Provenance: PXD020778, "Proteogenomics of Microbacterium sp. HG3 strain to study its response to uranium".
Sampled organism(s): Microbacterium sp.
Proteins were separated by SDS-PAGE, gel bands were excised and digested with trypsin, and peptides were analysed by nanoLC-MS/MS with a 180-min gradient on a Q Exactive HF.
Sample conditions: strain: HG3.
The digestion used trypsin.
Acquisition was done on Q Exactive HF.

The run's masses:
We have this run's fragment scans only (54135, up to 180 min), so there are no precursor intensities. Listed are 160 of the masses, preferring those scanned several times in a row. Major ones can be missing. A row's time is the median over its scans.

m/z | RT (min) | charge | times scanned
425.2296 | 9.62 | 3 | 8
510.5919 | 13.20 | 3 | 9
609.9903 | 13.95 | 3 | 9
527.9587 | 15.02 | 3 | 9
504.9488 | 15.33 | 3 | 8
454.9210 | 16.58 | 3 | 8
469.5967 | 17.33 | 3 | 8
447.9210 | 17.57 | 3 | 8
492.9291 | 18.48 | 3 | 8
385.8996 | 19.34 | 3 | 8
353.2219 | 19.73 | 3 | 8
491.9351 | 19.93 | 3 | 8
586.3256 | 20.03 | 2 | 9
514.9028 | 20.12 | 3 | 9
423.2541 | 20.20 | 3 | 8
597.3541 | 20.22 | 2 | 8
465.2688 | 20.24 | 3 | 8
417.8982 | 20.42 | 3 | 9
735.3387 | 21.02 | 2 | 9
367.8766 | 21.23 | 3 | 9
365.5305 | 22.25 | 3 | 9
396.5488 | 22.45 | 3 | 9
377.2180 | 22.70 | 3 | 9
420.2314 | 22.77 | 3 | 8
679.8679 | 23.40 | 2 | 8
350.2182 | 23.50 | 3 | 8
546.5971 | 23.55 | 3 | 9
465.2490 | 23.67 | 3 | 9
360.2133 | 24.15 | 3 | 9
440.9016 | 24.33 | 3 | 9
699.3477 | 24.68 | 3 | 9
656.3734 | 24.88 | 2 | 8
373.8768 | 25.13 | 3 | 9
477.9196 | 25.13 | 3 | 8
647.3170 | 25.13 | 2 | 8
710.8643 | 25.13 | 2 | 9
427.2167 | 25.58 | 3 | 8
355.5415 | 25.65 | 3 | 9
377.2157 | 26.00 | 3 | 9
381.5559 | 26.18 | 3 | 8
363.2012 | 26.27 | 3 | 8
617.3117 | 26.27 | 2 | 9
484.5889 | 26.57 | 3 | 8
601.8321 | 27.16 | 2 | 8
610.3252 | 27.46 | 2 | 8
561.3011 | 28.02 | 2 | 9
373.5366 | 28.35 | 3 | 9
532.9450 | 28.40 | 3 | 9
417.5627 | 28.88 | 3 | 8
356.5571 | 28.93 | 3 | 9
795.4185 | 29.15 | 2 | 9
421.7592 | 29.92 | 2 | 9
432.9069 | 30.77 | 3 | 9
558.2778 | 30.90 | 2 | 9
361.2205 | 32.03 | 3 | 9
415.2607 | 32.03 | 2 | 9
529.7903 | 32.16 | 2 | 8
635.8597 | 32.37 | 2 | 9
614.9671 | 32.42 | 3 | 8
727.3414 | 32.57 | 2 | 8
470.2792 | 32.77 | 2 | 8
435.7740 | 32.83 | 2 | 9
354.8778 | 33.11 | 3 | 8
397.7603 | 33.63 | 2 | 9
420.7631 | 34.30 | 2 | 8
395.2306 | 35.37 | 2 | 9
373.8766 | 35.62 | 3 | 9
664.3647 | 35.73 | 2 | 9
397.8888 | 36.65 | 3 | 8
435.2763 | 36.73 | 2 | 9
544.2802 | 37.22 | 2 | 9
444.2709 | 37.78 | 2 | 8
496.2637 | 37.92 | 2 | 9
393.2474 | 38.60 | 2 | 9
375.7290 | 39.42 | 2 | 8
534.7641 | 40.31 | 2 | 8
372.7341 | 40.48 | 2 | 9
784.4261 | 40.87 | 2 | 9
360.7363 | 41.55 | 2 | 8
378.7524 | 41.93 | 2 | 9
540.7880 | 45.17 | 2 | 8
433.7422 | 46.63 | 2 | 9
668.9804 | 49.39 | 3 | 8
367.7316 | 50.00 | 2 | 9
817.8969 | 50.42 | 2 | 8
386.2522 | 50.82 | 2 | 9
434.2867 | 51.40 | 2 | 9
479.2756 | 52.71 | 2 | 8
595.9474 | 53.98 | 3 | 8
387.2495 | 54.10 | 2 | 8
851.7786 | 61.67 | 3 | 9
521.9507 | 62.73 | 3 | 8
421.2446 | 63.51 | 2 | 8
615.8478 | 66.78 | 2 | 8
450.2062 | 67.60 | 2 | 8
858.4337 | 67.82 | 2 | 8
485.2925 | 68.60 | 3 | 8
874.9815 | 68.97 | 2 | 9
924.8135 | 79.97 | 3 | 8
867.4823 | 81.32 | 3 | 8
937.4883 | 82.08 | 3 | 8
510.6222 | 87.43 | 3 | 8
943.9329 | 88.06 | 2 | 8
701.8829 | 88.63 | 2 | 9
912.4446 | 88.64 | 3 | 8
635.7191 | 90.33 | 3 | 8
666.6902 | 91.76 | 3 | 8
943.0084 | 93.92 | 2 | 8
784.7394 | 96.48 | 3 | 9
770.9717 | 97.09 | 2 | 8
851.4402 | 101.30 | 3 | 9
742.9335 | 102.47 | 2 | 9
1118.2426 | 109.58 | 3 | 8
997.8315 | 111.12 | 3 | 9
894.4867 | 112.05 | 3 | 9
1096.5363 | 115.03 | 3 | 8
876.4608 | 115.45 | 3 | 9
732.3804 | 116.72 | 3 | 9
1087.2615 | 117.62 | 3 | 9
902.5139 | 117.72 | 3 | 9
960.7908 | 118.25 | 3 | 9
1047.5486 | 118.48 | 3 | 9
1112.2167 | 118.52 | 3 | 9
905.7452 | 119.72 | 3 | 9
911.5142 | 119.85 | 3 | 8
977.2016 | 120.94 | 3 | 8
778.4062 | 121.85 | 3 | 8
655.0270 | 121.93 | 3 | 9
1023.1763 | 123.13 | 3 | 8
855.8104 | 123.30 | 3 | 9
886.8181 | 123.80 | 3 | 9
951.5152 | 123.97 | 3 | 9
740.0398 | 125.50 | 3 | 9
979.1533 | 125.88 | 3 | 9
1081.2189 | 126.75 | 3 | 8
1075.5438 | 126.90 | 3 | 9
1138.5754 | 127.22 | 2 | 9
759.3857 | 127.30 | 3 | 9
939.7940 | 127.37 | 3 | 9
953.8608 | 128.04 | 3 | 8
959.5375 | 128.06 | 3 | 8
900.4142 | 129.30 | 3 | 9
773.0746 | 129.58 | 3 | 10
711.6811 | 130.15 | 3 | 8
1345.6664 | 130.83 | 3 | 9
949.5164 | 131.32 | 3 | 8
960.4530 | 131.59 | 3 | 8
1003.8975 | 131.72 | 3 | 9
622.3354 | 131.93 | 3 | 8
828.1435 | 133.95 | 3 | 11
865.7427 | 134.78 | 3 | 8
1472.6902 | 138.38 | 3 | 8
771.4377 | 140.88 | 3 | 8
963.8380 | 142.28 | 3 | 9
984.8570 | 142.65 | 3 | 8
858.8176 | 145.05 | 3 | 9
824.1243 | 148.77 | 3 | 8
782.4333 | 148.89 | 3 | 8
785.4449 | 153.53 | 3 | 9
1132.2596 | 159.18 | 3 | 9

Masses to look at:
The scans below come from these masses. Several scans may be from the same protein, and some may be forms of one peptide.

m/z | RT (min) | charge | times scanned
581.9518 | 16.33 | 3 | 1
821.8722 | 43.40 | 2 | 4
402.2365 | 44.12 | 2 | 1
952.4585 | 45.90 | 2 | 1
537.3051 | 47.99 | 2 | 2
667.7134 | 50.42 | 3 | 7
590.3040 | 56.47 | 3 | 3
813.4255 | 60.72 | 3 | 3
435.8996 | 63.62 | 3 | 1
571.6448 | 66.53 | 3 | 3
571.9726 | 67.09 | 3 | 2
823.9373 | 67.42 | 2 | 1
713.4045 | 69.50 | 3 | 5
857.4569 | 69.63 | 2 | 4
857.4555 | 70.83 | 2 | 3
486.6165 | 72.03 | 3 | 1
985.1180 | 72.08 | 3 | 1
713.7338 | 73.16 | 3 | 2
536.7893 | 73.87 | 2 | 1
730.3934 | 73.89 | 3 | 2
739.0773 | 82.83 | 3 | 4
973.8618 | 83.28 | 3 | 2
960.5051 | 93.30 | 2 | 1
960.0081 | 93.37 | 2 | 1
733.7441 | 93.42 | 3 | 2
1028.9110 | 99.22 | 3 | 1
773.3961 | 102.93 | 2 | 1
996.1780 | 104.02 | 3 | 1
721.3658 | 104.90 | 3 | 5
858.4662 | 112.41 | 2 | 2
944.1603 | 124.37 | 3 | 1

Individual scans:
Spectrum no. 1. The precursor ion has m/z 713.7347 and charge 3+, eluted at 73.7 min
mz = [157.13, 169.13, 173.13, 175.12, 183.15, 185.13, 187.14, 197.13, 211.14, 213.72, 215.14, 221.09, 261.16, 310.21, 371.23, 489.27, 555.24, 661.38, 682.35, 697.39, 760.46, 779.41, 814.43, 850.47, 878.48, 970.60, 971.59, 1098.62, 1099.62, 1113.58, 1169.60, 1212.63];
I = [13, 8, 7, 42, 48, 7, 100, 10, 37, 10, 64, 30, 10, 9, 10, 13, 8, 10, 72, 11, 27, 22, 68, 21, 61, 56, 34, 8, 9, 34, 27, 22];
Candidates:
1. RPVVN[Deamidated]DPVYGAPIVTSLVNK	80%
From: 30S ribosomal protein S7 (rpsG, A0ACD4B4C4, Microbacterium maritypicum), if the peptide is right
Explained peaks:
261.16: y2
661.38: y6
682.35: b6
760.46: y7
779.41: b7
850.47: a8
878.48: b8
970.60: y9
1169.60: b11

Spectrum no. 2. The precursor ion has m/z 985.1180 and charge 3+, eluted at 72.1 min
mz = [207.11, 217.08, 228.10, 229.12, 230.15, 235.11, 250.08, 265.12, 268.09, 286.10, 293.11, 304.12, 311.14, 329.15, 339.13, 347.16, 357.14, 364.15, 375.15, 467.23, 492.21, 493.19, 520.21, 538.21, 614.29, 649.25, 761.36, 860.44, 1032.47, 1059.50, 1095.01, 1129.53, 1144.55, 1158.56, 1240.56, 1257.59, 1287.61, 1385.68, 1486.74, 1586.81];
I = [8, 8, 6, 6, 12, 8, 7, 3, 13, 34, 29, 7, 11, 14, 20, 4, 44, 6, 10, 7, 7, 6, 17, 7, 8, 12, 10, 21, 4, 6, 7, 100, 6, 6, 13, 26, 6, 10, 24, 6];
Candidates:
1. ESSAYEVEEDGATVTKQPGDVFFYER	99%
Explained peaks:
207.11: internal AY-CO
217.08: b2
229.12: internal EV
230.15: internal TK
235.11: internal AY
265.12: internal YE-CO
286.10: b3-H2O
293.11: internal YE
304.12: b3
347.16: a4
357.14: b4-H2O
364.15: internal AYE
375.15: b4
467.23: y3
520.21: b5-H2O
538.21: b5
614.29: y4
649.25: b6-H2O
761.36: y5
860.44: y6
1032.47: y8
1129.53: y9
1240.56: y10-NH3
1257.59: y10
1385.68: y11
1486.74: y12

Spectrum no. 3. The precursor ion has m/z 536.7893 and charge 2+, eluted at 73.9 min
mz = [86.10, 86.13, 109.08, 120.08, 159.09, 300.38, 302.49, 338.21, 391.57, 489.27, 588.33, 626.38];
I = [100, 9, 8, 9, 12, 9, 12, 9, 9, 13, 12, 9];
Candidates:
1. [Gln->pyro-Glu]-QLLM[Oxidation]VGGVEK	90%
From: Aspartate--tRNA ligase (aspS, A0ACD4B8C9, Microbacterium maritypicum)
Explained peaks:
86.10: imm(L/I)
338.21: b3
489.27: y5
588.33: y6

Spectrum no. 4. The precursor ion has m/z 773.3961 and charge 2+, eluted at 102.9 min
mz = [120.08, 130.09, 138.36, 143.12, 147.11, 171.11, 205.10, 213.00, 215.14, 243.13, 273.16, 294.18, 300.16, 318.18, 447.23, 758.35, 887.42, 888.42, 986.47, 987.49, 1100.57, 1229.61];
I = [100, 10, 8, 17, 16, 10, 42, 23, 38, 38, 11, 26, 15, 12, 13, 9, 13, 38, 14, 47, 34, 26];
Candidates:
1. FGLELVEATEYFK	99%
From: Aspartate--tRNA ligase (aspS, A0ACD4B8C9, Microbacterium maritypicum)
Explained peaks:
120.08: imm(F)
130.09: y1-NH3
143.12: internal GL-CO
147.11: y1
171.11: internal GL
205.10: b2
215.14: internal LE-CO
243.13: internal LE
294.18: y2
318.18: b3
447.23: b4
887.42: y7
986.47: y8

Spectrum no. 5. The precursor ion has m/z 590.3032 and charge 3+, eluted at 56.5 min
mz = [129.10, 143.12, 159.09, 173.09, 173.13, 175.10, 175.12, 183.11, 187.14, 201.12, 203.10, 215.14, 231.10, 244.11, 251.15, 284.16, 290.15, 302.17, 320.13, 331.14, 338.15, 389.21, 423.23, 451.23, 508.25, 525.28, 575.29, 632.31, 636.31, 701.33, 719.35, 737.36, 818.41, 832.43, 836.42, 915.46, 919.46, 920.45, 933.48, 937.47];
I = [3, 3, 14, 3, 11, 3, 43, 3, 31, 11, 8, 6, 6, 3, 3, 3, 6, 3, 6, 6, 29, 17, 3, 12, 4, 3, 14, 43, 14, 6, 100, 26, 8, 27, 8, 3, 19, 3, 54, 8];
Candidates:
1. AEHIGQTVTLSGWVDR	99%
From: Aspartate--tRNA ligase (aspS, A0ACD4B8C9, Microbacterium maritypicum)
Explained peaks:
159.09: imm(W)
173.09: a2
173.13: internal TV-CO
175.12: y1
183.11: internal TV-H2O
187.14: internal TL-CO
201.12: internal TV
215.14: internal TL
244.11: internal GW
251.15: internal HI
284.16: internal TVT-H2O
290.15: y2
302.17: internal TVT
320.13: b3-H2O
331.14: internal SGW
338.15: b3
389.21: y3
423.23: a4
451.23: b4
508.25: b5
575.29: y4
632.31: y5
636.31: b6
701.33: y6-H2O
719.35: y6
737.36: b7
818.41: b8-H2O
832.43: y7
836.42: b8
915.46: y8-H2O
919.46: b9-H2O
920.45: b9-NH3
933.48: y8
937.47: b9

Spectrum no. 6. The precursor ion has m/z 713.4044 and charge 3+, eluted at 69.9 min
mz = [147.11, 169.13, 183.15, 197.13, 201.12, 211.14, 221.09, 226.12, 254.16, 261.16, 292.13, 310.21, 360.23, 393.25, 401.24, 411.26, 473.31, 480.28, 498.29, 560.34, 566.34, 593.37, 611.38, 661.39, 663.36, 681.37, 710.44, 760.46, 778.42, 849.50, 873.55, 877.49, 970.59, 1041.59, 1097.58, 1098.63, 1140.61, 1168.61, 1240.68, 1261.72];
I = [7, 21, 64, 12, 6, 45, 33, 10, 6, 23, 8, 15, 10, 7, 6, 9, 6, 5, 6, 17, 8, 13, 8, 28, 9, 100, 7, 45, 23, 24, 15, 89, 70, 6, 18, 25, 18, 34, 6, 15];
Candidates:
1. RPVVNDPVYGAPIVTSLVNK	99%
From: 30S ribosomal protein S7 (rpsG, A0ACD4B4C4, Microbacterium maritypicum)
Explained peaks:
147.11: y1
169.13: internal PV-CO
183.15: internal PI-CO
197.13: internal PV
201.12: internal VT
211.14: internal PI
221.09: internal YG
226.12: internal GAP
254.16: b2
261.16: y2
292.13: internal YGA
310.21: internal PIV
360.23: y3
401.24: internal IVTS
411.26: internal PIVT
473.31: y4
498.29: internal PIVTS
560.34: y5
566.34: b5
611.38: internal PIVTSL
661.39: y6
663.36: b6-H2O
681.37: b6
760.46: y7
778.42: b7
849.50: a8
873.55: y8
877.49: b8
970.59: y9
1097.58: b10
1140.61: a11
1168.61: b11
1261.72: y12

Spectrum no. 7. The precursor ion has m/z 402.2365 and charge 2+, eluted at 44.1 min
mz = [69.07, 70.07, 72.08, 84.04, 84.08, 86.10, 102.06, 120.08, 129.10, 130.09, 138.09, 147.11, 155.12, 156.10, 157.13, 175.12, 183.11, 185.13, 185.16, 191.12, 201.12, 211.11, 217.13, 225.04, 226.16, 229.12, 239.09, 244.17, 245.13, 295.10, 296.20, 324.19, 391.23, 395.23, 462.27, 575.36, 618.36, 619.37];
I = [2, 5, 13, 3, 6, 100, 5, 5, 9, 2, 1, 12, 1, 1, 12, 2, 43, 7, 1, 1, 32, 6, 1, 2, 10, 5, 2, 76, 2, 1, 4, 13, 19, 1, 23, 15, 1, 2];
Candidates:
1. EVIAFPK	99%
From: Aspartate--tRNA ligase (aspS, A0ACD4B8C9, Microbacterium maritypicum)
Explained peaks:
70.07: imm(P)
72.08: imm(V)
84.04: imm(E-H2O)
84.08: imm(K-NH3)
86.10: imm(L/I)
102.06: a1
120.08: imm(F)
129.10: y1-H2O
130.09: y1-NH3
147.11: y1
157.13: internal IA-CO
185.13: internal IA
201.12: a2
211.11: b2-H2O
217.13: internal FP-CO
226.16: y2-H2O
229.12: b2
244.17: y2
245.13: internal FP
324.19: b3-H2O
391.23: y3
395.23: b4-H2O
462.27: y4
575.36: y5

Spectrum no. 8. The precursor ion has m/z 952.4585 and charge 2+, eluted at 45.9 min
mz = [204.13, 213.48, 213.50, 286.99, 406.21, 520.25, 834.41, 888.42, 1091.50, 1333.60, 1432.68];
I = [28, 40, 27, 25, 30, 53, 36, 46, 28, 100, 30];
Candidates:
1. ATIGEVGNAEQSNINW[Oxidation]GK	40%
From: 50S ribosomal protein L2 (rplB, A0ACD4B3S3, Microbacterium maritypicum), if the peptide is right
Explained peaks:
204.13: y2
406.21: y3
520.25: y4
834.41: y7
1091.50: y9
1333.60: y12
1432.68: y13

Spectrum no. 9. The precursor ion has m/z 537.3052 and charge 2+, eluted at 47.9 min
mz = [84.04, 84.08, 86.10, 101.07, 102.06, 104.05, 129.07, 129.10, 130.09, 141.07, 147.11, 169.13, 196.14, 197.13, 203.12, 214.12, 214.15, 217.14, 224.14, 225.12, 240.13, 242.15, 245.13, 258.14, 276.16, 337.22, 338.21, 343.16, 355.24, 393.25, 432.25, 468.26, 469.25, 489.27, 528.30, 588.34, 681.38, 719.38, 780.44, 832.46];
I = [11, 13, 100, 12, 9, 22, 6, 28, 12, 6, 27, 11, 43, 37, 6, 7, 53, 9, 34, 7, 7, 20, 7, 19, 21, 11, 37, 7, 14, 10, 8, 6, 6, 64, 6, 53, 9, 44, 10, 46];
Candidates:
1. QLLMVGGVEK	99%
From: Aspartate--tRNA ligase (aspS, A0ACD4B8C9, Microbacterium maritypicum)
Explained peaks:
84.04: imm(E-H2O)
84.08: imm(K-NH3)
86.10: imm(L/I)
101.07: a1
102.06: imm(E)
104.05: imm(M)
129.10: y1-H2O
130.09: y1-NH3
147.11: y1
214.12: internal VGG
214.15: a2
217.14: internal LM-CO
224.14: b2-H2O
225.12: b2-NH3
242.15: b2
245.13: internal LM
258.14: y2-H2O
276.16: y2
337.22: b3-H2O
338.21: b3-NH3
343.16: internal GGVE
355.24: b3
432.25: y4
468.26: b4-H2O
469.25: b4-NH3
489.27: y5
528.30: p-H2O 2+
588.34: y6
681.38: b7-H2O
719.38: y7
780.44: b8-H2O
832.46: y8

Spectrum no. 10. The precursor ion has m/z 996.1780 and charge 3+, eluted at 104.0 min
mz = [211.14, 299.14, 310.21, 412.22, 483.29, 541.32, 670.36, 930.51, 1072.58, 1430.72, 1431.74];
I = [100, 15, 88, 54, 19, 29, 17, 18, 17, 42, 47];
Candidates:
1. NSPLVIGLGEGENYLGSDVAAFIEHTRK	90%
Explained peaks:
211.14: internal PL
299.14: b3
310.21: internal PLV
412.22: b4
541.32: y4
670.36: y5
930.51: y7
1072.58: y9
1430.72: y13

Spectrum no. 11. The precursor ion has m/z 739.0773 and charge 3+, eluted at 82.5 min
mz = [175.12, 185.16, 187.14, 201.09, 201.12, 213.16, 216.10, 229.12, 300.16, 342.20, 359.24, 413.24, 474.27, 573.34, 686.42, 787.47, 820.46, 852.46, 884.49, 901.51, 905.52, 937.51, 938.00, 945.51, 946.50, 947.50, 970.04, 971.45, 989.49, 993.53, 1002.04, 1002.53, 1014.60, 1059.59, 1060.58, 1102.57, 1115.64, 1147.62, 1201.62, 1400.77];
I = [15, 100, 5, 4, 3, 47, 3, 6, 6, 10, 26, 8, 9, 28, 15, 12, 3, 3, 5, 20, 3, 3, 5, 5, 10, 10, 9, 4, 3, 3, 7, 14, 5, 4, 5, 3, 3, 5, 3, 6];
Candidates:
1. LVEAVM[Oxidation]RPSTTLNTIVDALR	99%
Explained peaks:
175.12: y1
185.16: a2
201.09: internal EA
201.12: internal VE-CO
213.16: b2
216.10: internal NT
229.12: internal VE
300.16: internal VEA
342.20: b3
359.24: y3
413.24: b4
474.27: y4
573.34: y5
686.42: y6
787.47: y7
820.46: y15-CH4SO 2+
852.46: y15 2+
884.49: y8-NH3
901.51: y8
905.52: y17-CH4SO 2+
937.51: y17 2+
938.00: y17 2+ M+1
970.04: y18-CH4SO 2+
993.53: y18-NH3 2+
1002.04: y18 2+
1014.60: y9
1115.64: y10
1201.62: b11
1400.77: y13

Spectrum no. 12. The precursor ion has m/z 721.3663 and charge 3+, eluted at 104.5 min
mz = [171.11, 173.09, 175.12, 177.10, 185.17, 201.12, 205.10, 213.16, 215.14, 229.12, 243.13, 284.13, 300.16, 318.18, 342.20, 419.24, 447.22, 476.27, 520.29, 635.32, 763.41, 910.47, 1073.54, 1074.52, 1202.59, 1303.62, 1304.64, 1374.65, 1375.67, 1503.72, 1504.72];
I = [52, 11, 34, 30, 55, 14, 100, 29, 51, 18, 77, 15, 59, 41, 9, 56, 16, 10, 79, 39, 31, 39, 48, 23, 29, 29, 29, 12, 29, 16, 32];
Compared with scan 4, the neutral mass is about 616.30 Da heavier. Recurring here: scan 4's b2, b3 and b4. Moved by the same mass: that scan's y1 to 763.41 (y6 here), y2 to 910.47 (y7 here), y7 to 1503.72 (y12 here).
Candidates:
1. FGLELVEATEYFKDTPFR	99%
From: Aspartate--tRNA ligase (aspS, A0ACD4B8C9, Microbacterium maritypicum)
Explained peaks:
171.11: internal GL
173.09: internal AT
175.12: y1
177.10: a2
185.17: internal LV-CO
201.12: internal VE-CO
205.10: b2
213.16: internal LV
215.14: internal LE-CO
229.12: internal VE
243.13: internal LE
300.16: internal GLE
318.18: b3
342.20: internal ELV
419.24: y3
447.22: b4
520.29: y4
635.32: y5
763.41: y6
910.47: y7
1073.54: y8
1202.59: y9
1303.62: y10
1374.65: y11
1503.72: y12

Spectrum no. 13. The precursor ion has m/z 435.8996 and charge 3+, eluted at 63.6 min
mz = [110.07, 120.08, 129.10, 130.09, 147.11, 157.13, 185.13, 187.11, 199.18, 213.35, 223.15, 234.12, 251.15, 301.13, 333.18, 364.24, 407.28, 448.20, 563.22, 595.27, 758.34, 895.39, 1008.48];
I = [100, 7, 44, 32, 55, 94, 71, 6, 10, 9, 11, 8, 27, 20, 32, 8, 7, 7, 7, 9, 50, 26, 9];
Candidates:
1. IALLHYFDGEK	99%
From: 50S ribosomal protein L2 (rplB, A0ACD4B3S3, Microbacterium maritypicum)
Explained peaks:
110.07: imm(H)
120.08: imm(F)
129.10: y1-H2O
130.09: y1-NH3
147.11: y1
157.13: a2
185.13: b2
223.15: internal LH-CO
251.15: internal LH
301.13: internal HY
333.18: y3
364.24: internal LLH
448.20: y4
563.22: internal HYFD
595.27: y5
758.34: y6
895.39: y7
1008.48: y8

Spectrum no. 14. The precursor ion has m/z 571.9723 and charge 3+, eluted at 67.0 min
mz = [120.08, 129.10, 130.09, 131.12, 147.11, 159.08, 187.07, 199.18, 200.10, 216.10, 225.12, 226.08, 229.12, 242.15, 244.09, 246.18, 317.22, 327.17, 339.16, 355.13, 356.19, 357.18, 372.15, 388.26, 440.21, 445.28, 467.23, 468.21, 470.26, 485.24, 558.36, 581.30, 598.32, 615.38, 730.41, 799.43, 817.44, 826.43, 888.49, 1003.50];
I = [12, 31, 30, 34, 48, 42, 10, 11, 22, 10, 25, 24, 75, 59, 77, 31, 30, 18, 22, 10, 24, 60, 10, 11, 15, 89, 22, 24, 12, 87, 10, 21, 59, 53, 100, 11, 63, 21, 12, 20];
Candidates:
1. LQNEILDASN[Deamidated]GLGAAVK	99%
From: 30S ribosomal protein S7 (rpsG, A0ACD4B4C4, Microbacterium maritypicum)
Explained peaks:
129.10: y1-H2O
130.09: y1-NH3
147.11: y1
159.08: internal AS
187.07: internal DA
200.10: internal GAA
216.10: internal NE-CO
225.12: b2-NH3
226.08: internal NE-H2O
229.12: internal LD
242.15: b2
244.09: internal NE
246.18: y2
317.22: y3
339.16: b3-NH3
356.19: b3
357.18: internal NEI
372.15: internal QNE
388.26: y4
445.28: y5
467.23: b4-H2O
468.21: b4-NH3
470.26: internal NEIL
485.24: b4
558.36: y6
581.30: b5-NH3
598.32: b5
615.38: y7
730.41: y8
799.43: y9-H2O
817.44: y9
826.43: b7
1003.50: y11

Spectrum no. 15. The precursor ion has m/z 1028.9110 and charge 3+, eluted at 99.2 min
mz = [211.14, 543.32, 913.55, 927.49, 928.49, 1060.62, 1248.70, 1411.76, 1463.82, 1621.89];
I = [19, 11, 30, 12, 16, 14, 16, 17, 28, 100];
Candidates:
1. IAPHYVKPLETTIPIYSTFSGILSAPLR	60%
Explained peaks:
211.14: internal PL
543.32: y5
913.55: y9
1060.62: y10
1248.70: y12
1411.76: y13
1463.82: b13
1621.89: y15

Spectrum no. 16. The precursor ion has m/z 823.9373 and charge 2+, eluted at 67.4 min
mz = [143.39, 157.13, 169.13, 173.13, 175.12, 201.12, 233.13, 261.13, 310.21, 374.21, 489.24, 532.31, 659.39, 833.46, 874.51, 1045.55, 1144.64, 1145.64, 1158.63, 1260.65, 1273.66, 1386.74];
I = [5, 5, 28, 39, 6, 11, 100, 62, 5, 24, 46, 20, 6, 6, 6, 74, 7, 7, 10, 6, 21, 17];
Candidates:
1. M[Oxidation]IIDLPDTTVSQVAK	90%
From: Glucose-6-phosphate dehydrogenase assembly protein OpcA (NMQ05_08020, A0ACD4BA87, Microbacterium maritypicum)
Explained peaks:
201.12: y2-NH3
233.13: a2
261.13: b2
310.21: b3-CH4SO
374.21: b3
489.24: b4
532.31: y5
833.46: y8
1045.55: y10
1158.63: y11
1273.66: y12
1386.74: y13

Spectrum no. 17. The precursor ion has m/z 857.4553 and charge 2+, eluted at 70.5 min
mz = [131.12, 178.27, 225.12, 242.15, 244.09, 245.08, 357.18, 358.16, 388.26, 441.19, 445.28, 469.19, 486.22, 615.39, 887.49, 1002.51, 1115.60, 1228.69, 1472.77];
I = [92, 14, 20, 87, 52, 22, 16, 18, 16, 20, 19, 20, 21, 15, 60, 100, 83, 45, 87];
The same neutral mass as scan 14, at another charge, but 4 min later. A modification may sit on another residue here, which would move the fragments between the two sites. Recurring here: scan 14's b2, y4, y5 and y7.
Candidates:
1. LQN[Deamidated]EILDASNGLGAAVK	99%
From: 30S ribosomal protein S7 (rpsG, A0ACD4B4C4, Microbacterium maritypicum)
Explained peaks:
225.12: b2-NH3
242.15: b2
244.09: internal QN[Deamidated]
245.08: internal N[Deamidated]E
357.18: b3
358.16: internal N[Deamidated]EI
388.26: y4
445.28: y5
469.19: b4-NH3
486.22: b4
615.39: y7
887.49: y10
1002.51: y11
1115.60: y12
1228.69: y13
1472.77: y15

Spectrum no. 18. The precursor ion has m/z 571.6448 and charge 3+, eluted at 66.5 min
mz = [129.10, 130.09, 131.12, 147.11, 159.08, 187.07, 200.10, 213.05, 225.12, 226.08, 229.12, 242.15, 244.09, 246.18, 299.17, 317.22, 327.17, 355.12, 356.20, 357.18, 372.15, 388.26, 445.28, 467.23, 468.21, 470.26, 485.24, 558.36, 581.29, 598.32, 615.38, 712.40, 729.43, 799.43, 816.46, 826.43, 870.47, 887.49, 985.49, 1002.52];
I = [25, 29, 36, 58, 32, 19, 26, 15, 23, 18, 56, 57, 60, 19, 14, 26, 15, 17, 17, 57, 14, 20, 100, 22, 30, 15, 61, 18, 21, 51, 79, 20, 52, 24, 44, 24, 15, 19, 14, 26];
Compared with scan 14, the neutral mass is about 0.98 Da lighter. The peaks in common include that scan's b7, y1, y2, y3, y4, y5, y6 and y7. Moved by the same mass: scan 14's y8 to 729.43, y9 to 816.46, y11 to 1002.52.
Candidates:
1. LQNEILDASNGLGAAVK	99%
From: 30S ribosomal protein S7 (rpsG, A0ACD4B4C4, Microbacterium maritypicum)
Explained peaks:
129.10: y1-H2O
130.09: y1-NH3
147.11: y1
159.08: internal AS
187.07: internal DA
200.10: internal GAA
225.12: b2-NH3
226.08: internal NE-H2O
229.12: internal LD
242.15: b2
244.09: internal NE
246.18: y2
299.17: internal GLGA
317.22: y3
356.20: b3
357.18: internal NEI
372.15: internal QNE
388.26: y4
445.28: y5
467.23: b4-H2O
468.21: b4-NH3
470.26: internal NEIL
485.24: b4
558.36: y6
581.29: b5-NH3
598.32: b5
615.38: y7
712.40: y8-NH3
729.43: y8
799.43: y9-NH3
816.46: y9
826.43: b7
870.47: y10-NH3
887.49: y10
985.49: y11-NH3
1002.52: y11

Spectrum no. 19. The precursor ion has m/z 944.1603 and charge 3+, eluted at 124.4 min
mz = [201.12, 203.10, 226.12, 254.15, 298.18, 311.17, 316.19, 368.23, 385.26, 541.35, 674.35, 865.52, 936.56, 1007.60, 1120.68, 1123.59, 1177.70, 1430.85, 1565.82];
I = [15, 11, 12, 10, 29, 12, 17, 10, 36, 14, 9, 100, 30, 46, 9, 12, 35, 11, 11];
Candidates:
1. SLVADM[Oxidation]FETMDAAPGVGLAAPQVGVPLR with an M+2 precursor	45%
2. SLVADMFETM[Oxidation]DAAPGVGLAAPQVGVPLR with an M+2 precursor	40%
Explained peaks (top candidate):
201.12: b2
226.12: internal PQ
254.15: internal PGV
311.17: internal PGVG
368.23: y3-NH3
385.26: y3
541.35: y5
865.52: y8
936.56: y9
1007.60: y10
1120.68: y11
1177.70: y12
1430.85: y15

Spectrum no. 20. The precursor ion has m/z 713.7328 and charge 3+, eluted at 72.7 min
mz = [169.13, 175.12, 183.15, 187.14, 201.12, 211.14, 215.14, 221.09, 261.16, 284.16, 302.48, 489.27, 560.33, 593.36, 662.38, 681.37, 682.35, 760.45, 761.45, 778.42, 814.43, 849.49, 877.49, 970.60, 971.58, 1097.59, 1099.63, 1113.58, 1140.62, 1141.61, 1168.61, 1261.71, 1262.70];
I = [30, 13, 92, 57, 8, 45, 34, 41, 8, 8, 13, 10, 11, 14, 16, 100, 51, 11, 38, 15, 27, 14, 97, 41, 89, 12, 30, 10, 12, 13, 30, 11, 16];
Against scan 6, the neutral mass is about 0.99 Da heavier. Recurring here: that scan's b6, b7, b8, b10 and b11. Shifted by that mass: scan 6's y6 to 662.38, y7 to 761.45, y9 to 971.58, y12 to 1262.70.
Candidates:
1. RPVVNDPVYGAPIVTSLVN[Deamidated]K	50%
From: 30S ribosomal protein S7 (rpsG, A0ACD4B4C4, Microbacterium maritypicum), if the peptide is right
Explained peaks:
183.15: internal PI-CO
201.12: internal VT
211.14: internal PI
221.09: internal YG
662.38: y6
681.37: b6
761.45: y7
778.42: b7
877.49: b8
971.58: y9
1097.59: b10
1099.63: y11
1140.62: a11
1141.61: a11 M+1
1168.61: b11
1262.70: y12

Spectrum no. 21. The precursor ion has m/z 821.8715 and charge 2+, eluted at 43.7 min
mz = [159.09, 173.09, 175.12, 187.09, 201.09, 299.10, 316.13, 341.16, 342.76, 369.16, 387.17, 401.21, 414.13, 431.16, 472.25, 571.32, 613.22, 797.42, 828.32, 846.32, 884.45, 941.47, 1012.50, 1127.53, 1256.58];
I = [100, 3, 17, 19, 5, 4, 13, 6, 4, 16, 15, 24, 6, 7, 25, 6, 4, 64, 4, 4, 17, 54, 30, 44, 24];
Candidates:
1. EAWEDAGSPEVAPER	99%
Explained peaks:
159.09: imm(W)
173.09: a2
175.12: y1
201.09: b2
316.13: internal WE
369.16: b3-H2O
387.17: b3
401.21: y3
431.16: internal WED
472.25: y4
571.32: y5
613.22: b5-H2O
797.42: y7
828.32: b8-H2O
846.32: b8
884.45: y8
941.47: y9
1012.50: y10
1127.53: y11
1256.58: y12

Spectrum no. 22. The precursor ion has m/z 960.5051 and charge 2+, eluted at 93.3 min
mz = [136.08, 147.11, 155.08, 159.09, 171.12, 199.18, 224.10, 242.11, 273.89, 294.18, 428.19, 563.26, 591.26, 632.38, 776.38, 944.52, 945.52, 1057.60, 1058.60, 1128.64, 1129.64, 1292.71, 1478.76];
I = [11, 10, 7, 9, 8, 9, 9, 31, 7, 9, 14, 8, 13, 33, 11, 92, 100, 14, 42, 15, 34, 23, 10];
Candidates:
1. LSPGSWYALPQ[Deamidated]SPQLFK	80%
2. LSPGSWYALPQSPQLFK with an M+1 precursor	5%
From: Aspartate--tRNA ligase (aspS, A0ACD4B8C9, Microbacterium maritypicum)
Explained peaks (top candidate):
136.08: imm(Y)
147.11: y1
155.08: internal PG
159.09: imm(W)
242.11: internal SPG
294.18: y2
591.26: internal PGSWY
632.38: y5
945.52: y8
1058.60: y9
1129.64: y10
1292.71: y11
1478.76: y12

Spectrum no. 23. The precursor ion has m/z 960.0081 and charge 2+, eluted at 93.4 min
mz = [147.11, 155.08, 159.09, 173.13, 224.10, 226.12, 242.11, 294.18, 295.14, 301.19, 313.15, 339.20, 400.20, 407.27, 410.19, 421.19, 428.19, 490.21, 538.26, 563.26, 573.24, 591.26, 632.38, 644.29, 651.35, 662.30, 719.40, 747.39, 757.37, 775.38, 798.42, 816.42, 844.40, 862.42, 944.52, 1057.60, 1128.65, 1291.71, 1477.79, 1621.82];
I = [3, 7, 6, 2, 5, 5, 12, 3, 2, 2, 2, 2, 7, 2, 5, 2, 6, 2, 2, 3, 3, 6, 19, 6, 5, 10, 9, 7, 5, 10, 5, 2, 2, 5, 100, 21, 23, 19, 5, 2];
Candidates:
1. LSPGSWYALPQSPQLFK	99%
From: Aspartate--tRNA ligase (aspS, A0ACD4B8C9, Microbacterium maritypicum)
Explained peaks:
147.11: y1
155.08: internal PG
159.09: imm(W)
173.13: a2
224.10: internal SPG-H2O
226.12: internal PQ
242.11: internal SPG
294.18: y2
295.14: internal PQS-H2O
313.15: internal PQS
339.20: internal LPQ
407.27: y3
421.19: internal WYA
428.19: internal PGSW
538.26: internal PQSPQ
591.26: internal PGSWY
632.38: y5
651.35: internal PQSPQL
662.30: internal PGSWYA
719.40: y6
844.40: b8-H2O
862.42: b8
944.52: y8
1057.60: y9
1128.65: y10
1291.71: y11
1477.79: y12
1621.82: y14

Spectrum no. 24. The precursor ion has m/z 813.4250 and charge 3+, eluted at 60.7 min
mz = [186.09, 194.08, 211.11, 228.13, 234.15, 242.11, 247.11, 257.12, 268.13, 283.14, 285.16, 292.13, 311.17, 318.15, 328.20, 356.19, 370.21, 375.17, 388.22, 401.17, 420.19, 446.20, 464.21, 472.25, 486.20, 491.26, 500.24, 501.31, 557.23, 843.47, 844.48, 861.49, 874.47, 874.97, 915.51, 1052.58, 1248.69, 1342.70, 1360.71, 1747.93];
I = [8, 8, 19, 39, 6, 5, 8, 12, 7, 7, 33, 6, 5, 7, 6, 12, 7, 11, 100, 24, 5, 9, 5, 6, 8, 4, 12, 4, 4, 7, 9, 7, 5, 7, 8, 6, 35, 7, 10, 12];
Candidates:
1. VQGAYTAPSTDVPVHAELTIPGSK	90%
Explained peaks:
186.09: internal QG
211.11: b2-NH3
228.13: b2
234.15: y2
242.11: internal PGS
257.12: internal QGA
268.13: b3-NH3
285.16: b3
292.13: internal GAY
328.20: a4
356.19: b4
370.21: y4-H2O
388.22: y4
401.17: internal PSTD
420.19: internal QGAY
500.24: internal PSTDV
501.31: y5
844.48: y8
874.47: y17 2+
874.97: y17 2+ M+1
915.51: y9
1052.58: y10
1248.69: y12
1747.93: y17

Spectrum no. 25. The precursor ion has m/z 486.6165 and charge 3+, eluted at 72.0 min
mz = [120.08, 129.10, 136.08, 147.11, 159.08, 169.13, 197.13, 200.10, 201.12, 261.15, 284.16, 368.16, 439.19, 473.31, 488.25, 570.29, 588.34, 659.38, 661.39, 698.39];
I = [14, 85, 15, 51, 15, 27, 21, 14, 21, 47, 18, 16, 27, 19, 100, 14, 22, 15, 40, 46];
Compared with scan 6, this peptide measures about 680.36 Da lighter. Recurring here: scan 6's y1, y2, y4 and y6. Shifted by that mass: that scan's b8 to 197.13 (b2 here), b11 to 488.25 (b5 here).
Candidates:
1. PVYGAPIVTSLVNK	99%
From: 30S ribosomal protein S7 (rpsG, A0ACD4B4C4, Microbacterium maritypicum)
Explained peaks:
129.10: y1-H2O
136.08: imm(Y)
147.11: y1
169.13: a2
197.13: b2
201.12: internal VT
261.15: y2
473.31: y4
488.25: b5
661.39: y6
698.39: b7

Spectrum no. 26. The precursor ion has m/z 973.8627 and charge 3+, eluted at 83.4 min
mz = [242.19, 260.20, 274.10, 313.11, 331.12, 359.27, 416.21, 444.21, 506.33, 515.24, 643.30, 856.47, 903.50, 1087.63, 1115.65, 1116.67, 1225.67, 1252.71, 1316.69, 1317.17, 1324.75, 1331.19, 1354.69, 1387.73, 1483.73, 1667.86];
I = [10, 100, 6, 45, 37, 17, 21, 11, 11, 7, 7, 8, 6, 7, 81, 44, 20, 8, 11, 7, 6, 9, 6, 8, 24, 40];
Candidates:
1. DASGIAQVVIRDEEIAHPLRNEFVLK	99%
From: Aspartate--tRNA ligase (aspS, A0ACD4B8C9, Microbacterium maritypicum)
Explained peaks:
242.19: y2-H2O
260.20: y2
274.10: b3
313.11: b4-H2O
331.12: b4
359.27: y3
416.21: a5
444.21: b5
506.33: y4
515.24: b6
643.30: b7
1115.65: y9
1252.71: y10
1354.69: b13
1483.73: b14
1667.86: b16

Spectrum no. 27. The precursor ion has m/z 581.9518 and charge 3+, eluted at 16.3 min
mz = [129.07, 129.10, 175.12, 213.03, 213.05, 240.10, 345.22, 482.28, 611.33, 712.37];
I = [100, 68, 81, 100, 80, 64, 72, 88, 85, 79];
Candidates:
1. EQAERFDGVTEHAVR	90%
Explained peaks:
175.12: y1
240.10: b2-H2O
345.22: y3
482.28: y4
611.33: y5
712.37: y6

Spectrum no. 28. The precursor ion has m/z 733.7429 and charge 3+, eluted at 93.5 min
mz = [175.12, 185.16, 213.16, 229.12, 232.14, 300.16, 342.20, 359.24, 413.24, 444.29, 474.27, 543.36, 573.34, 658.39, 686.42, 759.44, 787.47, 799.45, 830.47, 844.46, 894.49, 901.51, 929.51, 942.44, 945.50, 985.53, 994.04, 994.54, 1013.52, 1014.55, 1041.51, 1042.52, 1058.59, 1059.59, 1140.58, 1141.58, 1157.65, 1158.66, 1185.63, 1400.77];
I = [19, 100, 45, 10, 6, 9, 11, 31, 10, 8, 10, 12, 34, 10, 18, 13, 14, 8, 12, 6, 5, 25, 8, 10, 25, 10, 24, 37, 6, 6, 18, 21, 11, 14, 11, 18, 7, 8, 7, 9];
Compared with scan 11, this peptide measures about 16.00 Da lighter. The peaks in common include that scan's y1, y3, y4, y5, y6, y7, y8 and y13. Moved by the same mass, divided by the ion's charge: scan 11's b11 to 1185.63, y15 2+ to 844.46, y17 2+ to 929.51, y18 2+ to 994.04.
Candidates:
1. LVEAVMRPSTTLNTIVDALR	99%
Explained peaks:
175.12: y1
185.16: a2
213.16: b2
229.12: internal VE
300.16: internal VEA
342.20: b3
359.24: y3
413.24: b4
474.27: y4
573.34: y5
686.42: y6
787.47: y7
799.45: b7
844.46: y15 2+
901.51: y8
929.51: y17 2+
985.53: y18-NH3 2+
994.04: y18 2+
994.54: y18 2+ M+1
1185.63: b11
1400.77: y13
Likely also present: AGEVQRDWVVIDATDVVLGR [z=3] - y2 232.14, y4 444.29, y5 543.36, y6 658.39, y7 759.44, y8 830.47, b8 942.44, y9 945.50, b9 1041.51, y10 1058.59, b10 1140.58, y11 1157.65

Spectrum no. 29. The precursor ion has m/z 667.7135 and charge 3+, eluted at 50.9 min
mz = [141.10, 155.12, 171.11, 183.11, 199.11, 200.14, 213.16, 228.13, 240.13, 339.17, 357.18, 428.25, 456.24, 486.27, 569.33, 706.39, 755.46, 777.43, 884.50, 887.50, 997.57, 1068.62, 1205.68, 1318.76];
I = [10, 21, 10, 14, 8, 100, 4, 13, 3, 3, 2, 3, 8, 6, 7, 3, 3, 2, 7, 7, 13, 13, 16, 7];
Candidates:
1. NIPTGTVIHAIELRPGGGAK	90%
From: 50S ribosomal protein L2 (rplB, A0ACD4B3S3, Microbacterium maritypicum)
Explained peaks:
171.11: internal PT-CO
199.11: internal PT
200.14: a2
228.13: b2
357.18: internal PTGT
456.24: internal PTGTV
486.27: y6
569.33: internal PTGTVI
755.46: y8
884.50: y9
887.50: y18 2+
997.57: y10
1068.62: y11
1205.68: y12
1318.76: y13

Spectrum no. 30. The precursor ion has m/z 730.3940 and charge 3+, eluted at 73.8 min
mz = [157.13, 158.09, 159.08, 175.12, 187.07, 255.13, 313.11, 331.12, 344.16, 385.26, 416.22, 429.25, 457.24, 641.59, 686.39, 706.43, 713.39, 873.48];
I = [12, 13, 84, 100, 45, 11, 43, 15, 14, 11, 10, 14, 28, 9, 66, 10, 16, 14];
Candidates:
1. DASGIAQVVIRDEEIAHPLR	90%
From: Aspartate--tRNA ligase (aspS, A0ACD4B8C9, Microbacterium maritypicum)
Explained peaks:
158.09: y1-NH3
159.08: a2
175.12: y1
187.07: b2
313.11: b4-H2O
331.12: b4
385.26: y3
706.43: y6
873.48: y15 2+

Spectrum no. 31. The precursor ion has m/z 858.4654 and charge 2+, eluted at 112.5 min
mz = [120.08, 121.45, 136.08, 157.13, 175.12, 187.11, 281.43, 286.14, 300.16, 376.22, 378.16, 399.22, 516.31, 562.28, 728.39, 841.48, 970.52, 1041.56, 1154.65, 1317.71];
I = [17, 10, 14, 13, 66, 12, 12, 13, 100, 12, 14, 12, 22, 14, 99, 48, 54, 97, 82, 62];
Candidates:
1. LADVYLAEIPDLLDR	99%
Explained peaks:
136.08: imm(Y)
157.13: a2
175.12: y1
286.14: internal ADV
300.16: b3
376.22: internal VYL
378.16: internal DVY
399.22: b4
516.31: y4
562.28: b5
728.39: y6
841.48: y7
970.52: y8
1041.56: y9
1154.65: y10
1317.71: y11

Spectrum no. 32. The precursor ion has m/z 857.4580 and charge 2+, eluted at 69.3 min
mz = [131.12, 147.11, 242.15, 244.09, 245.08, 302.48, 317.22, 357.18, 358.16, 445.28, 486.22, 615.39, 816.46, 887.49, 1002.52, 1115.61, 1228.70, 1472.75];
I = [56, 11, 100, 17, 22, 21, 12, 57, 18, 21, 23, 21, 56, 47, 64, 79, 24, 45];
The same precursor as scan 17. Shared peaks include that scan's b4, y5, y7, y10, y11, y12, y13 and y15.
Candidates:
1. LQN[Deamidated]EILDASNGLGAAVK	99%
From: 30S ribosomal protein S7 (rpsG, A0ACD4B4C4, Microbacterium maritypicum)
Explained peaks:
147.11: y1
242.15: b2
244.09: internal QN[Deamidated]
245.08: internal N[Deamidated]E
317.22: y3
357.18: b3
358.16: internal N[Deamidated]EI
445.28: y5
486.22: b4
615.39: y7
816.46: y9
887.49: y10
1002.52: y11
1115.61: y12
1228.70: y13
1472.75: y15

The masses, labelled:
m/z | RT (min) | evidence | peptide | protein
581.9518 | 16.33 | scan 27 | EQAERFDGVTEHAVR | -
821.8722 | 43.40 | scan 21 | EAWEDAGSPEVAPER | -
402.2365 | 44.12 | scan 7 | EVIAFPK | aspS
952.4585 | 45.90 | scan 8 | ATIGEVGNAEQSNINW[Oxidation]GK (only a guess) | rplB, if the peptide is right
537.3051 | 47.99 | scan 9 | QLLMVGGVEK | aspS
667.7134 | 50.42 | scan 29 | NIPTGTVIHAIELRPGGGAK | rplB
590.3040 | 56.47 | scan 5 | AEHIGQTVTLSGWVDR | aspS
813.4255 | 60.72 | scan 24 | VQGAYTAPSTDVPVHAELTIPGSK | -
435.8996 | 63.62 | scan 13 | IALLHYFDGEK | rplB
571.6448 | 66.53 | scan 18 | LQNEILDASNGLGAAVK | rpsG
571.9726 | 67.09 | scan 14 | LQNEILDASN[Deamidated]GLGAAVK | rpsG
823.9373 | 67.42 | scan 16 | M[Oxidation]IIDLPDTTVSQVAK | Glucose-6-phosphate dehydrogenase assembly protein OpcA (A0ACD4BA87)
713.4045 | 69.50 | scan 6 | RPVVNDPVYGAPIVTSLVNK | rpsG
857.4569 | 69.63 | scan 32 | LQN[Deamidated]EILDASNGLGAAVK | rpsG
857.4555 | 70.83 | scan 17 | LQN[Deamidated]EILDASNGLGAAVK | rpsG
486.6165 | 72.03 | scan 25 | PVYGAPIVTSLVNK | rpsG
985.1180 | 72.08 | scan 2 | ESSAYEVEEDGATVTKQPGDVFFYER | -
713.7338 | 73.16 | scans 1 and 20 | RPVVN[Deamidated]DPVYGAPIVTSLVNK (uncertain) | rpsG, if the peptide is right
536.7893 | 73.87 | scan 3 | [Gln->pyro-Glu]-QLLM[Oxidation]VGGVEK | aspS
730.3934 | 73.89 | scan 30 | DASGIAQVVIRDEEIAHPLR | aspS
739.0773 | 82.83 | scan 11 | LVEAVM[Oxidation]RPSTTLNTIVDALR | -
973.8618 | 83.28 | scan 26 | DASGIAQVVIRDEEIAHPLRNEFVLK | aspS
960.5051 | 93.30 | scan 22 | LSPGSWYALPQ[Deamidated]SPQLFK (uncertain) | aspS
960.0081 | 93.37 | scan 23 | LSPGSWYALPQSPQLFK | aspS
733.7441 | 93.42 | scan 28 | LVEAVMRPSTTLNTIVDALR | -
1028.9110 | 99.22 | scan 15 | IAPHYVKPLETTIPIYSTFSGILSAPLR (uncertain) | -
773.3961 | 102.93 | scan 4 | FGLELVEATEYFK | aspS
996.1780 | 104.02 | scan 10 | NSPLVIGLGEGENYLGSDVAAFIEHTRK | -
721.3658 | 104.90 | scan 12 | FGLELVEATEYFKDTPFR | aspS
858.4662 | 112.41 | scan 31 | LADVYLAEIPDLLDR | -
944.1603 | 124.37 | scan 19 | SLVADM[Oxidation]FETMDAAPGVGLAAPQVGVPLR with an M+2 precursor (site uncertain) | -

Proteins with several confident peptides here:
- Scans 3, 4, 5, 7, 9, 12, 22, 23, 26 and 30: 8 peptides of Aspartate--tRNA ligase (aspS, A0ACD4B8C9, Microbacterium maritypicum). These scans cover residues 12-27, 41-66, 184-210, 290-307 and 553-559 of its 593 residues.
- Scans 6, 14, 17, 18, 25 and 32: 3 peptides of 30S ribosomal protein S7 (rpsG, A0ACD4B4C4, Microbacterium maritypicum). These scans cover residues 10-29 and 120-136 of its 156 residues. Scans 1 and 20 may belong here too.
- Scans 13 and 29: 2 peptides of 50S ribosomal protein L2 (rplB, A0ACD4B3S3, Microbacterium maritypicum). These scans cover residues 92-102 and 135-154 of its 279 residues. Scan 8 may belong here too.